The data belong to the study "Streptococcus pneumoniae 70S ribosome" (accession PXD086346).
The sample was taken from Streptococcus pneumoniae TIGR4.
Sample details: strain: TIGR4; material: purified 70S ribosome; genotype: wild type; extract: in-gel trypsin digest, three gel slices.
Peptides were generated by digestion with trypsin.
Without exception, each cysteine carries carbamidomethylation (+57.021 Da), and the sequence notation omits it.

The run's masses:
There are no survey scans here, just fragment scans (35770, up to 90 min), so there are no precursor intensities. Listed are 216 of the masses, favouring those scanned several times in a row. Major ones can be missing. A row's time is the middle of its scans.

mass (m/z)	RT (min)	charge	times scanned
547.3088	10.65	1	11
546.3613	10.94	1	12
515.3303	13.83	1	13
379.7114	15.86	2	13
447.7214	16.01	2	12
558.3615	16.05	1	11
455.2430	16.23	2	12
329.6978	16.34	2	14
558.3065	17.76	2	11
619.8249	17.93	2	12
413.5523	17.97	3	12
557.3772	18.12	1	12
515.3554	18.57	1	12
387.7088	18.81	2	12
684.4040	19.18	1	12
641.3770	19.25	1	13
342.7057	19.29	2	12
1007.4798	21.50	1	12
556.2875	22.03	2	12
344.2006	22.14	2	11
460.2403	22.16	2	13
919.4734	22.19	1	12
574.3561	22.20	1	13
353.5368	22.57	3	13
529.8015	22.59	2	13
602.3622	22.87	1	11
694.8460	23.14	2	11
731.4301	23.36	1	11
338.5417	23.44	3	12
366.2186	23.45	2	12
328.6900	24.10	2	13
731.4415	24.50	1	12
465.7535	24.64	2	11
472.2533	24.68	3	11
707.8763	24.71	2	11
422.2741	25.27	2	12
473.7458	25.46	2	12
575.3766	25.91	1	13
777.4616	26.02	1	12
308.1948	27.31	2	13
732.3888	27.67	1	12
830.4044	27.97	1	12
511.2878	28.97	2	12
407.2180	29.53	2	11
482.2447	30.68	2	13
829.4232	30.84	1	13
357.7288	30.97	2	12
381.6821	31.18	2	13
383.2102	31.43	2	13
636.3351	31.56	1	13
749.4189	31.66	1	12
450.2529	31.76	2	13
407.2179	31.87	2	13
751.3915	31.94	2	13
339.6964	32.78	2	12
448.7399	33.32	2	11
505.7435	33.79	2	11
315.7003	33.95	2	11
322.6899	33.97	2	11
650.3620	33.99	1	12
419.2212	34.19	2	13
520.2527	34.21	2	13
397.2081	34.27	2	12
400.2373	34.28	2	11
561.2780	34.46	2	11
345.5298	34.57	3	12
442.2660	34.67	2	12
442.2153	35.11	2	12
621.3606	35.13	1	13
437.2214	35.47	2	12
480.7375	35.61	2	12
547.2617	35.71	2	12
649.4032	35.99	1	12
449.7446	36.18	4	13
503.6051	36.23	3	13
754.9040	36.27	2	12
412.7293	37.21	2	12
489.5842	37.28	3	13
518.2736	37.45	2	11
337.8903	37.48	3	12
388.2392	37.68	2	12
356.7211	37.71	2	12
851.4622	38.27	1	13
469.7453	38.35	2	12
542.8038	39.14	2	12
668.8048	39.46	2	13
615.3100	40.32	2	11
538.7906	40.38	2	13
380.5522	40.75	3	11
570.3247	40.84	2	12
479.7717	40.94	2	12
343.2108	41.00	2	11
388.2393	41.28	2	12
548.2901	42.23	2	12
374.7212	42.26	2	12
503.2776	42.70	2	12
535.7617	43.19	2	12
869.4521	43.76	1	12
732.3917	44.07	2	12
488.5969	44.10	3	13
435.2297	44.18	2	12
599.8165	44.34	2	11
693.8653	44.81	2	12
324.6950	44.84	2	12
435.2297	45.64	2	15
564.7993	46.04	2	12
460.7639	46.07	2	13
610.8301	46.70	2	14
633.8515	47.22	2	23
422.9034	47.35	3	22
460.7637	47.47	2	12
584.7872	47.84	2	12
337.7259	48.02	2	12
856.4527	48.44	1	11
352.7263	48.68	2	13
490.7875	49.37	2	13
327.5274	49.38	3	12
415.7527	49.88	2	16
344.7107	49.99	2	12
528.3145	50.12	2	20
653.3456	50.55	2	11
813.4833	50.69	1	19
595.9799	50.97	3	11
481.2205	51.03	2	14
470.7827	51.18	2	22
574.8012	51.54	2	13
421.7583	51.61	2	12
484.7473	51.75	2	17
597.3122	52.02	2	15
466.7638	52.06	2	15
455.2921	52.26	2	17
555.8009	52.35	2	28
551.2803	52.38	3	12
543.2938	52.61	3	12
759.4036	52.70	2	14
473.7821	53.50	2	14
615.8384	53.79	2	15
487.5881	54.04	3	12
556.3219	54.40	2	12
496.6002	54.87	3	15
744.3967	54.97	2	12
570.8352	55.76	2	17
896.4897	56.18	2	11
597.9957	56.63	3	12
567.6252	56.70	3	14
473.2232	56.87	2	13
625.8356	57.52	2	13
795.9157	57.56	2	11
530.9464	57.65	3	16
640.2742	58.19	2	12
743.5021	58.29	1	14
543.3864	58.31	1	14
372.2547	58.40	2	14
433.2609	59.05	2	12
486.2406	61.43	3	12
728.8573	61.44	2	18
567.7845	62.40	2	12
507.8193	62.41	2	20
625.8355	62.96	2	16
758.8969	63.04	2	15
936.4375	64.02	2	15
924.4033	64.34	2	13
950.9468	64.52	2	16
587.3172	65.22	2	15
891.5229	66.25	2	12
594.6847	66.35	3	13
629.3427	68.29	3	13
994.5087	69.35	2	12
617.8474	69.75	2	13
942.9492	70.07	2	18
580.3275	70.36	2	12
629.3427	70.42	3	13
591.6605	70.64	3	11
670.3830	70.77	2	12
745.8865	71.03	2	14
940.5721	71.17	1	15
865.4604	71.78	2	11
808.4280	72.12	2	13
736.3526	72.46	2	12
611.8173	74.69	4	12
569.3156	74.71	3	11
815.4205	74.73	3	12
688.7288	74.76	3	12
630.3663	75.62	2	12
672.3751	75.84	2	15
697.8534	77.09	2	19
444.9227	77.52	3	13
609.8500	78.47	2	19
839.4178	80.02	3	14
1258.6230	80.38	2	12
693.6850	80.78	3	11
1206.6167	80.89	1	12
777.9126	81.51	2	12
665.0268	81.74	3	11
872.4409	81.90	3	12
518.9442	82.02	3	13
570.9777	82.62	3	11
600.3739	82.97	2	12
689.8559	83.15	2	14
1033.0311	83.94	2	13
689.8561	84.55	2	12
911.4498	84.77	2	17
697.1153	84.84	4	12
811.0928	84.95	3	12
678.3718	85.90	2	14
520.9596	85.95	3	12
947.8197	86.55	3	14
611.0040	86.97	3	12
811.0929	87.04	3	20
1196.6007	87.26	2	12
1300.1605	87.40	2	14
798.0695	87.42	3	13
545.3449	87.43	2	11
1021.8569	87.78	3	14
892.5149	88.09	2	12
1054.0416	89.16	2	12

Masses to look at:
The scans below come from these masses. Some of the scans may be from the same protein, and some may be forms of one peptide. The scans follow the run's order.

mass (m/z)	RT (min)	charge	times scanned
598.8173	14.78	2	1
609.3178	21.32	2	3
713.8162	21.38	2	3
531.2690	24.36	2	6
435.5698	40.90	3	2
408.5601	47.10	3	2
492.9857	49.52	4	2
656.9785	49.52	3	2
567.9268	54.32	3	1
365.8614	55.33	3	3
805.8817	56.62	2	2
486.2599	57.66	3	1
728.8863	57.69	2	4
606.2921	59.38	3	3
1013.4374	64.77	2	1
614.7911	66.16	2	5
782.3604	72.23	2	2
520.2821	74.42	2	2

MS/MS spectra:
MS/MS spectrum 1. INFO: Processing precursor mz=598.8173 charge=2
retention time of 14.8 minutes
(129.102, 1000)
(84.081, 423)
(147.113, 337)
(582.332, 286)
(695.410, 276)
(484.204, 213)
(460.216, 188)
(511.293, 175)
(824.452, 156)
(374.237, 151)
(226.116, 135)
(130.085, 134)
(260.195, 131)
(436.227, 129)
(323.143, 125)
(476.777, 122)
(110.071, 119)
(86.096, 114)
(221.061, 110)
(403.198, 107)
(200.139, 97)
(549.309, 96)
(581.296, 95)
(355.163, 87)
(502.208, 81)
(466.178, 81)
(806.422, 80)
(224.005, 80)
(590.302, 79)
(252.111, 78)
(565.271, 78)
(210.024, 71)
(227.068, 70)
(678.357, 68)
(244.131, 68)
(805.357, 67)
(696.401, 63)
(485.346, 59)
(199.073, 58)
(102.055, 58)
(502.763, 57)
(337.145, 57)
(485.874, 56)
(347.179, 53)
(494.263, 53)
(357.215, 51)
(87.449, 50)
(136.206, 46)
Best candidate: EDKELAHNIK (high)
Labelled peaks: y_1 = 147.113, y_2 = 260.195, y_3 = 374.237, y_4 = 511.293, y_5 = 582.332, y_6 = 695.410, y_7 = 824.452, y_8++ = 476.777, b_4 = 502.208, y_1-H2O = 129.102, y_1-NH3 = 130.085, y_3-NH3 = 357.215, y_4-NH3 = 494.263, b_2-H2O = 227.068, b_3-H2O = 355.163, b_4-H2O = 484.204, b_7-H2O++ = 403.198, b_8-H2O++ = 460.216, a_1 = 102.055, precursor-NH3++ = 590.302, internal AHN = 323.143, internal LAHN = 436.227, immonium K-NH3 = 84.081, immonium L/I = 86.096, immonium H = 110.071

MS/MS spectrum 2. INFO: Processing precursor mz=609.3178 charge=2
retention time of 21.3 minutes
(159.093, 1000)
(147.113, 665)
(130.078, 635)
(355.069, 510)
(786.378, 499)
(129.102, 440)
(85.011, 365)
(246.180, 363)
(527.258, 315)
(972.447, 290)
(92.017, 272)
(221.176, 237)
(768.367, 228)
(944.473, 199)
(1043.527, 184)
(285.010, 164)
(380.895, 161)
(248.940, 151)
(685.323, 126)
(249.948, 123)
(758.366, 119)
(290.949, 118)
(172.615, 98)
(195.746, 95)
Best candidate: RAPSDTGTWVK (high)
Labelled peaks: y_1 = 147.113, y_2 = 246.180, b_5 = 527.258, b_7 = 685.323, b_8 = 786.378, b_9 = 972.447, y_1-H2O = 129.102, y_10-H2O = 1043.527, b_8-H2O = 768.367, immonium W = 159.093

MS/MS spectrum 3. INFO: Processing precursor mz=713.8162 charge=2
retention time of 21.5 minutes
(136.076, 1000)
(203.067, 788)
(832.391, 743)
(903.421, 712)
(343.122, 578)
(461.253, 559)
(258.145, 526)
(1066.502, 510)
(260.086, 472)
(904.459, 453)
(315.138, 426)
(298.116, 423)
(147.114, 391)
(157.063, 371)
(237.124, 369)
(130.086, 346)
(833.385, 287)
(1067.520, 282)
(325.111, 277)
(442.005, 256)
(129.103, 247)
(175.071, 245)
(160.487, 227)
Best candidate: SDGTYANQEWQK (high)
Labelled peaks: y_1 = 147.114, y_3 = 461.253, y_6 = 832.391, y_7 = 903.421, y_8 = 1066.502, b_2 = 203.067, b_3 = 260.086, y_1-H2O = 129.103, y_1-NH3 = 130.086, y_2-NH3 = 258.145, b_4-H2O = 343.122, a_2 = 175.071, immonium Y = 136.076

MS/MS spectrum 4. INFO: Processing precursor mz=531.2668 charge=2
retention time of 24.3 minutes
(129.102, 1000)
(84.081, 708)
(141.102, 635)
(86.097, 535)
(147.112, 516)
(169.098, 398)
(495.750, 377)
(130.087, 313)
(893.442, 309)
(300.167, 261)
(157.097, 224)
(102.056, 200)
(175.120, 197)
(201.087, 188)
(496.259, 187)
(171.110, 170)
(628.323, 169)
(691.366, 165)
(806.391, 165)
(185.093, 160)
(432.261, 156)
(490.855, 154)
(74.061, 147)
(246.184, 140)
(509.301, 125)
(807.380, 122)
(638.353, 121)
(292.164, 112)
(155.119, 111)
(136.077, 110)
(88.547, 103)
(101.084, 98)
Best candidate: APSDTGTWVK (high)
Labelled peaks: y_1 = 147.112, y_2 = 246.184, y_3 = 432.261, y_6 = 691.366, y_7 = 806.391, y_8 = 893.442, y_9++ = 495.750, b_2 = 169.098, y_1-H2O = 129.102, y_1-NH3 = 130.087, a_2 = 141.102, immonium T = 74.061, immonium K-NH3 = 84.081

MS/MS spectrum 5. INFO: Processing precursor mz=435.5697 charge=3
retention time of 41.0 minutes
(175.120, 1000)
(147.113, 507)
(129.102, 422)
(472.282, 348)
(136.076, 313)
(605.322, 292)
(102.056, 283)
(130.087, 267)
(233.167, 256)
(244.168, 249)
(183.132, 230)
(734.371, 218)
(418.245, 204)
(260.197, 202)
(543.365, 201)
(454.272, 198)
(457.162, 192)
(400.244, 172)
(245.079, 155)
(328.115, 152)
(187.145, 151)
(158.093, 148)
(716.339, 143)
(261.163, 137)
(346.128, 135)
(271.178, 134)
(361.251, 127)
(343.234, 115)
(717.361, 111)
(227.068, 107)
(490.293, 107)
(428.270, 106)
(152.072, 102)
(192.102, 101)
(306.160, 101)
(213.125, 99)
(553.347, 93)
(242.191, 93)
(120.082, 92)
Best candidate: KLTEVEDETIK (high)
Labelled peaks: y_1 = 147.113, y_2 = 260.197, y_3 = 361.251, y_4 = 490.293, y_5 = 605.322, y_6 = 734.371, b_2 = 242.191, b_3 = 343.234, b_4 = 472.282, y_1-H2O = 129.102, y_1-NH3 = 130.087, y_6-H2O = 716.339, b_4-H2O = 454.272, b_5-H2O = 553.347, internal DET-H2O = 328.115, internal DET = 346.128, immonium E = 102.056

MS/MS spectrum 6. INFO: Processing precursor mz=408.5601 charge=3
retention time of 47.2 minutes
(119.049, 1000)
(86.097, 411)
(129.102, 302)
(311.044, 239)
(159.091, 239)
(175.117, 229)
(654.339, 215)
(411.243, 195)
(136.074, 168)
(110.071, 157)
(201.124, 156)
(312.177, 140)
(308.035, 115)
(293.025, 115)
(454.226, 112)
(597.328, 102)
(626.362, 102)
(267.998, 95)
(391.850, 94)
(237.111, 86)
Best candidate: KDLNVGWVHR (high)
Labelled peaks: y_1 = 175.117, y_2 = 312.177, y_3 = 411.243, y_4 = 597.328, y_5 = 654.339, b_4-NH3 = 454.226, immonium L/I = 86.097, immonium H = 110.071, immonium W = 159.091

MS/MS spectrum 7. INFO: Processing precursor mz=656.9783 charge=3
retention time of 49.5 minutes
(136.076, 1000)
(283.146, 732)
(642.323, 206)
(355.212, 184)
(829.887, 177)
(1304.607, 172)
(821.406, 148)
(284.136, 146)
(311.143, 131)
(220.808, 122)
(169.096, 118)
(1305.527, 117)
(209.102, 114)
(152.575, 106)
Best candidate: YFFNNREEQVGTEHAK (low)
Labelled peaks: y_3 = 355.212, y_6 = 642.323, y_14++ = 829.887, b_2 = 311.143, a_2 = 283.146, internal HA = 209.102, immonium Y = 136.076

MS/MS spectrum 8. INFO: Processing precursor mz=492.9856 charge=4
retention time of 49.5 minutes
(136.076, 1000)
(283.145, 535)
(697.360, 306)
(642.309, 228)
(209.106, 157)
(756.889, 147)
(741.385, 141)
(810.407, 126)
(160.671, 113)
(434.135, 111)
Best candidate: YFFNNREEQVGTEHAK (low)
Labelled peaks: y_6 = 642.309, y_7 = 741.385, a_2 = 283.145, immonium Y = 136.076

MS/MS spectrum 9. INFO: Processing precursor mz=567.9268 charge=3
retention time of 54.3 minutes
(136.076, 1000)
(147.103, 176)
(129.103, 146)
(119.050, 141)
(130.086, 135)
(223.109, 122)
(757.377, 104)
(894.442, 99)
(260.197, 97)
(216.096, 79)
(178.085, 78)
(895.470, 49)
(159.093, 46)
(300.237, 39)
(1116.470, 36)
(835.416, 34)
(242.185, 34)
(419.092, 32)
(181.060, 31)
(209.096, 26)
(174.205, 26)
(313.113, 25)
Best candidate: YSQNEWHGNYYLK (fairly high)
Labelled peaks: y_2 = 260.197, y_6 = 757.377, y_7 = 894.442, b_9 = 1116.470, y_1-H2O = 129.103, y_1-NH3 = 130.086, y_2-H2O = 242.185, a_2 = 223.109, internal SQ = 216.096, immonium Y = 136.076, immonium W = 159.093

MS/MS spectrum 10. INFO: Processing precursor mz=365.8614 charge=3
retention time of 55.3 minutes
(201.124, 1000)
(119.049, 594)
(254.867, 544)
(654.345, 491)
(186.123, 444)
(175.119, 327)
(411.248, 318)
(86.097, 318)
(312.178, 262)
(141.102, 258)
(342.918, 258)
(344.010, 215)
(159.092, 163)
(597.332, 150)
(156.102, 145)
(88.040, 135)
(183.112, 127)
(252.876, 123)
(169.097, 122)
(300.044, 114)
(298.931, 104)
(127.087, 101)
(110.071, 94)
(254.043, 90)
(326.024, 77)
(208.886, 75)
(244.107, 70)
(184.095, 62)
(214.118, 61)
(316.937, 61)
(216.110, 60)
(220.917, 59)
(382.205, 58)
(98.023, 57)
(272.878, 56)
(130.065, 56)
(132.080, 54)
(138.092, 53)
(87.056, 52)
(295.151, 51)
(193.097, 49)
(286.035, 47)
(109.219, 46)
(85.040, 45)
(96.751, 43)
Against scan 6, the neutral mass is about 128.10 Da lighter. Recurring here: scan 6's y_1, y_2, y_3, y_4 and y_5.
Best candidate: DLNVGWVHR (high)
Labelled peaks: y_1 = 175.119, y_2 = 312.178, y_3 = 411.248, y_4 = 597.332, y_5 = 654.345, y_2-NH3 = 295.151, a_1 = 88.040, a_2 = 201.124, internal NV-CO = 186.123, internal NV = 214.118, internal GW = 244.107, immonium L/I = 86.097, immonium N = 87.056, immonium H = 110.071, immonium W = 159.092

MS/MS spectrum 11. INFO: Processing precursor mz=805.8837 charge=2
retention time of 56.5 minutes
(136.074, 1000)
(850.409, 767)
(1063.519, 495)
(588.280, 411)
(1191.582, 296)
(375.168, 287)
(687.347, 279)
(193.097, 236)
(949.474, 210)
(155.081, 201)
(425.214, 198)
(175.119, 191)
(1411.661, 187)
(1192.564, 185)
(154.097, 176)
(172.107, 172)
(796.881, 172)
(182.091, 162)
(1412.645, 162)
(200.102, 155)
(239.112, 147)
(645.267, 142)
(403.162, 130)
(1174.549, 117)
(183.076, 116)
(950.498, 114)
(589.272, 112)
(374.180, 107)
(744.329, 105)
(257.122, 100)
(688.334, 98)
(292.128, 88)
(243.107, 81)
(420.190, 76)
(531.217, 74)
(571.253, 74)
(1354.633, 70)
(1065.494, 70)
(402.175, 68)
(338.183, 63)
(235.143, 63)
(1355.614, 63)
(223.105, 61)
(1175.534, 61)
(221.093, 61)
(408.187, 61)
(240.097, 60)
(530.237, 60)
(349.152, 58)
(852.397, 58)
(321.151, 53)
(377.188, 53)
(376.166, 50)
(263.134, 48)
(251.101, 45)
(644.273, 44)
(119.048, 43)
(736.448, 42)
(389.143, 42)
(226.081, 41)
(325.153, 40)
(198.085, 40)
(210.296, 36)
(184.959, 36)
Best candidate: QAGYQNVYVYSYR (high)
Labelled peaks: y_1 = 175.119, y_2 = 338.183, y_3 = 425.214, y_4 = 588.280, y_5 = 687.347, y_6 = 850.409, y_7 = 949.474, y_8 = 1063.519, y_9 = 1191.582, y_10 = 1354.633, y_11 = 1411.661, b_2 = 200.102, b_3 = 257.122, b_4 = 420.190, y_2-NH3 = 321.151, y_3-NH3 = 408.187, y_4-NH3 = 571.253, y_9-NH3 = 1174.549, b_2-H2O = 182.091, b_2-NH3 = 183.076, b_3-H2O = 239.112, b_3-NH3 = 240.097, b_4-H2O = 402.175, b_4-NH3 = 403.162, b_5-H2O = 530.237, b_5-NH3 = 531.217, b_6-H2O = 644.273, b_6-NH3 = 645.267, b_7-NH3 = 744.329, a_2 = 172.107, precursor-H2O++ = 796.881, internal GY-CO = 193.097, internal GY = 221.093, internal QN = 243.107, internal YS = 251.101, internal YQ = 292.128, internal GYQ = 349.152, immonium Y = 136.074

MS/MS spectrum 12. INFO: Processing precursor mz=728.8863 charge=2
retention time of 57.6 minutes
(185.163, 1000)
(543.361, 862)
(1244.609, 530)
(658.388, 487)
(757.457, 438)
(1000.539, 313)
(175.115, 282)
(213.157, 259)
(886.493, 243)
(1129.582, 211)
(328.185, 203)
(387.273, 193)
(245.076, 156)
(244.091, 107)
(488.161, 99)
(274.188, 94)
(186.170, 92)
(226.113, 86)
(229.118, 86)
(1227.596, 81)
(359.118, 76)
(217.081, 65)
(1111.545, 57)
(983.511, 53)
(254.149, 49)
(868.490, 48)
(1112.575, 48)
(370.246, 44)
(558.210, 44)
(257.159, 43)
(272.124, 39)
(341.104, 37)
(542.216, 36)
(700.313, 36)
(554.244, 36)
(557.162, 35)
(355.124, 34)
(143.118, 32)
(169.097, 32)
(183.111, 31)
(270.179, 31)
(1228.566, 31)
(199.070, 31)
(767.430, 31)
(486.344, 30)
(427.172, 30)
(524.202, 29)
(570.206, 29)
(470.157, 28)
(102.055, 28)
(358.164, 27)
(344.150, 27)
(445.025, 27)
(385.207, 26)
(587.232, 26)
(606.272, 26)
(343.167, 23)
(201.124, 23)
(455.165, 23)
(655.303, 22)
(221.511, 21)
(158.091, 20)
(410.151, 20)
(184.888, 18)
Best candidate: VIDENEVDGVIVR (high)
Labelled peaks: y_2 = 274.188, y_3 = 387.273, y_4 = 486.344, y_5 = 543.361, y_6 = 658.388, y_7 = 757.457, y_8 = 886.493, y_9 = 1000.539, y_10 = 1129.582, y_11 = 1244.609, b_2 = 213.157, b_3 = 328.185, b_6 = 700.313, y_1-NH3 = 158.091, y_2-NH3 = 257.159, y_3-NH3 = 370.246, y_8-H2O = 868.490, y_9-NH3 = 983.511, y_11-NH3 = 1227.596, b_5-NH3 = 554.244, a_2 = 185.163, internal ID-CO = 201.124, internal DE-CO = 217.081, internal ID = 229.118, internal EN = 244.091, internal DE = 245.076, internal GVI = 270.179, internal VDG = 272.124, internal DEN = 359.118, internal DGVI = 385.207, internal DENE = 488.161, immonium E = 102.055

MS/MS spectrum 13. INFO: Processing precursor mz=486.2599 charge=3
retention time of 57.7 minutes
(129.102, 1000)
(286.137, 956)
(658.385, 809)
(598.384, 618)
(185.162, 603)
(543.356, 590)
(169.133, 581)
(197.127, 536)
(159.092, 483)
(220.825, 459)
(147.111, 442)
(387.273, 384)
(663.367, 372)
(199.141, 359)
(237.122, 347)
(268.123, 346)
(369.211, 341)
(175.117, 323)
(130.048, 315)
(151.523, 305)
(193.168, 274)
The same neutral mass as scan 12, at another charge and at about the same time. Recurring here: scan 12's y_3, y_5 and y_6.
Best candidate: VIDENEVDGVIVR (fairly high)
Labelled peaks: y_1 = 175.117, y_3 = 387.273, y_5 = 543.356, y_6 = 658.385, a_2 = 185.162

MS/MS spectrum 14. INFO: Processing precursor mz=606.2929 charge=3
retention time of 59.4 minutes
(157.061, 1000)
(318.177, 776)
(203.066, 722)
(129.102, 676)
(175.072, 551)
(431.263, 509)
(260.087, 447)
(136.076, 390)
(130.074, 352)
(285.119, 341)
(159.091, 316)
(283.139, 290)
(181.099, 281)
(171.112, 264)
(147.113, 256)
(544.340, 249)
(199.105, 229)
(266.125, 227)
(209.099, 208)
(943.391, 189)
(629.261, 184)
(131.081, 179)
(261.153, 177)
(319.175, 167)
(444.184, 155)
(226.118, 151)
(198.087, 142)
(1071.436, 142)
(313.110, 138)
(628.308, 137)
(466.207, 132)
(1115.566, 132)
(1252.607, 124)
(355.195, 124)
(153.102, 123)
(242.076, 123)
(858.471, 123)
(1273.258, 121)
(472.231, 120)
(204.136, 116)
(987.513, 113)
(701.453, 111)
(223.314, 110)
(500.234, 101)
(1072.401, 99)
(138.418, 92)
Best candidate: SDGAYAHQEWQLIGNK (high)
Labelled peaks: y_1 = 147.113, y_2 = 261.153, y_2++ = 131.081, y_3 = 318.177, y_4 = 431.263, y_5 = 544.340, y_7 = 858.471, y_8 = 987.513, y_9 = 1115.566, b_2 = 203.066, b_3 = 260.087, y_1-H2O = 129.102, b_3-H2O = 242.076, b_4-H2O = 313.110, a_2 = 175.072, internal IG = 171.112, internal HQ = 266.125, internal QEW = 444.184, immonium Y = 136.076, immonium W = 159.091

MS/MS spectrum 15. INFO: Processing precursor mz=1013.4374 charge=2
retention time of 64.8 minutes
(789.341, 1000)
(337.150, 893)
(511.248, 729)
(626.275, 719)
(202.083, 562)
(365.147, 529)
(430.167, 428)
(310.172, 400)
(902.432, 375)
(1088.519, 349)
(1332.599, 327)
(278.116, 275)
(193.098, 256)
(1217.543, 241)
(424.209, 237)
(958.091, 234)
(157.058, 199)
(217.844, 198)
Best candidate: SGGYMAQNEWIYDSNYK (high)
Labelled peaks: y_2 = 310.172, y_4 = 511.248, y_5 = 626.275, y_6 = 789.341, y_7 = 902.432, y_8 = 1088.519, y_9 = 1217.543, b_3 = 202.083, b_4 = 365.147, a_4 = 337.150, internal NY = 278.116

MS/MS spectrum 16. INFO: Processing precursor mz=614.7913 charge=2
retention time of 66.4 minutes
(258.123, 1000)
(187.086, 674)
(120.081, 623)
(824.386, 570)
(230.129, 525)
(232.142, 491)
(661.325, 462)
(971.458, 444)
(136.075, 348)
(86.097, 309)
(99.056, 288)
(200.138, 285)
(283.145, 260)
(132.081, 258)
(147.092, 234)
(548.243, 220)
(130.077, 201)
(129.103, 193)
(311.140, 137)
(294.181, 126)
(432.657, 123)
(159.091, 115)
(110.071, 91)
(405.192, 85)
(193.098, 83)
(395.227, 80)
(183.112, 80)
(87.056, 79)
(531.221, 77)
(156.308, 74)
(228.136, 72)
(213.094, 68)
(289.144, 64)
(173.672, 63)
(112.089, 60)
Best candidate: AWFYINSDGR (high)
Labelled peaks: y_2 = 232.142, y_5 = 548.243, y_6 = 661.325, y_7 = 824.386, y_8 = 971.458, b_2 = 258.123, b_3 = 405.192, y_5-NH3 = 531.221, a_2 = 230.129, internal IN-CO = 200.138, internal IN = 228.136, internal FY-CO = 283.145, internal FY = 311.140, immonium L/I = 86.097, immonium N = 87.056, immonium F = 120.081, immonium Y = 136.075, immonium W = 159.091

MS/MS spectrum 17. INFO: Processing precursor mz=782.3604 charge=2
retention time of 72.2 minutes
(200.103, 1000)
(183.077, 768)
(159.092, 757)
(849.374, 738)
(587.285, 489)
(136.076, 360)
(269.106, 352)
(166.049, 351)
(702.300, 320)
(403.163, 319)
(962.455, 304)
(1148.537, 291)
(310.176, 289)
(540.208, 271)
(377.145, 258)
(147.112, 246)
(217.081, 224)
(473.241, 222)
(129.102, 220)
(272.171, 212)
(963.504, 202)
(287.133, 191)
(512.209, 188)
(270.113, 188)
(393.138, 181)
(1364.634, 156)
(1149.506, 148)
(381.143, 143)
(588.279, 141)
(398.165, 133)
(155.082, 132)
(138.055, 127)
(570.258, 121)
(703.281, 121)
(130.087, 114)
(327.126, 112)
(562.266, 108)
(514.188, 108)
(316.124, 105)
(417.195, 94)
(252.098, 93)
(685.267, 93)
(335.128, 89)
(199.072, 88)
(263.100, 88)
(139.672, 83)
Best candidate: AQSEWIFDNYYK (high)
Labelled peaks: y_1 = 147.112, y_2 = 310.176, y_3 = 473.241, y_4 = 587.285, y_5 = 702.300, y_6 = 849.374, y_7 = 962.455, y_8 = 1148.537, y_10 = 1364.634, b_2 = 200.103, b_3 = 287.133, y_1-H2O = 129.102, y_1-NH3 = 130.087, y_4-NH3 = 570.258, b_2-NH3 = 183.077, b_3-NH3 = 270.113, b_4-H2O = 398.165, internal SE-H2O = 199.072, internal SE = 217.081, internal FD = 263.100, internal FDN = 377.145, internal DNY = 393.138, internal SEW = 403.163, internal FDNY = 540.208, internal WIFD = 562.266, immonium Y = 136.076, immonium W = 159.092

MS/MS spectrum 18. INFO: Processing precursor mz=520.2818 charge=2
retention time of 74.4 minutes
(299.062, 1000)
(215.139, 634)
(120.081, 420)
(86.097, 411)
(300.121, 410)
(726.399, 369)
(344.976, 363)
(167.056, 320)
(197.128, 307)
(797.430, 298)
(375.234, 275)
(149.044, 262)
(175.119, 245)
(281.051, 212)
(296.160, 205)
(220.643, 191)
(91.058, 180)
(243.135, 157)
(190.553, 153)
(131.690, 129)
Best candidate: ELAGFFSIR (high)
Labelled peaks: y_1 = 175.119, y_3 = 375.234, y_6 = 726.399, y_7 = 797.430, b_2 = 243.135, b_3-H2O = 296.160, a_2 = 215.139, immonium L/I = 86.097, immonium F = 120.081

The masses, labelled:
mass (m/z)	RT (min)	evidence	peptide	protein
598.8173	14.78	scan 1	EDKELAHNIK	lytC
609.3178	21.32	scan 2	RAPSDTGTWVK	lytC
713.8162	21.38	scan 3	SDGTYANQEWQK	lytC
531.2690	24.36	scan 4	APSDTGTWVK	lytC
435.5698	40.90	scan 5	KLTEVEDETIK	Membrane protein (A0A0H2UPL7)
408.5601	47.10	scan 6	KDLNVGWVHR	lytC
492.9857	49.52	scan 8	YFFNNREEQVGTEHAK (uncertain)	lytC, if the peptide is right
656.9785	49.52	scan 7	YFFNNREEQVGTEHAK (uncertain)	lytC, if the peptide is right
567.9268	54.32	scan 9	YSQNEWHGNYYLK	lytC
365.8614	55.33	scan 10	DLNVGWVHR	lytC
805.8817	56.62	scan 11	QAGYQNVYVYSYR	lytC
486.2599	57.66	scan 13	VIDENEVDGVIVR	lytC
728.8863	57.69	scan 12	VIDENEVDGVIVR	lytC
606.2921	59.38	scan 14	SDGAYAHQEWQLIGNK	lytC
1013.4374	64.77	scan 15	SGGYMAQNEWIYDSNYK	lytC
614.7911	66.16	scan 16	AWFYINSDGR	lytC
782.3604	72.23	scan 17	AQSEWIFDNYYK	lytC
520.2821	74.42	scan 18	ELAGFFSIR	Membrane protein (A0A0H2UPL7)

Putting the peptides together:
- Scans 1, 2, 3, 4, 6, 9, 10, 11, 12, 13, 14, 15, 16 and 17: 13 peptides of Lysozyme (lytC, A0A0H2XFA2). These scans cover residues 77-128, 135-150, 196-207, 262-271, 309-321, 328-337, 397-407 and 418-430 of its 490 residues. Scans 7 and 8 may belong here too.
- Scans 5 and 18: 2 peptides of Membrane protein (SP_0858, A0A0H2UPL7). These scans cover residues 104-112 and 139-149 of its 229 residues.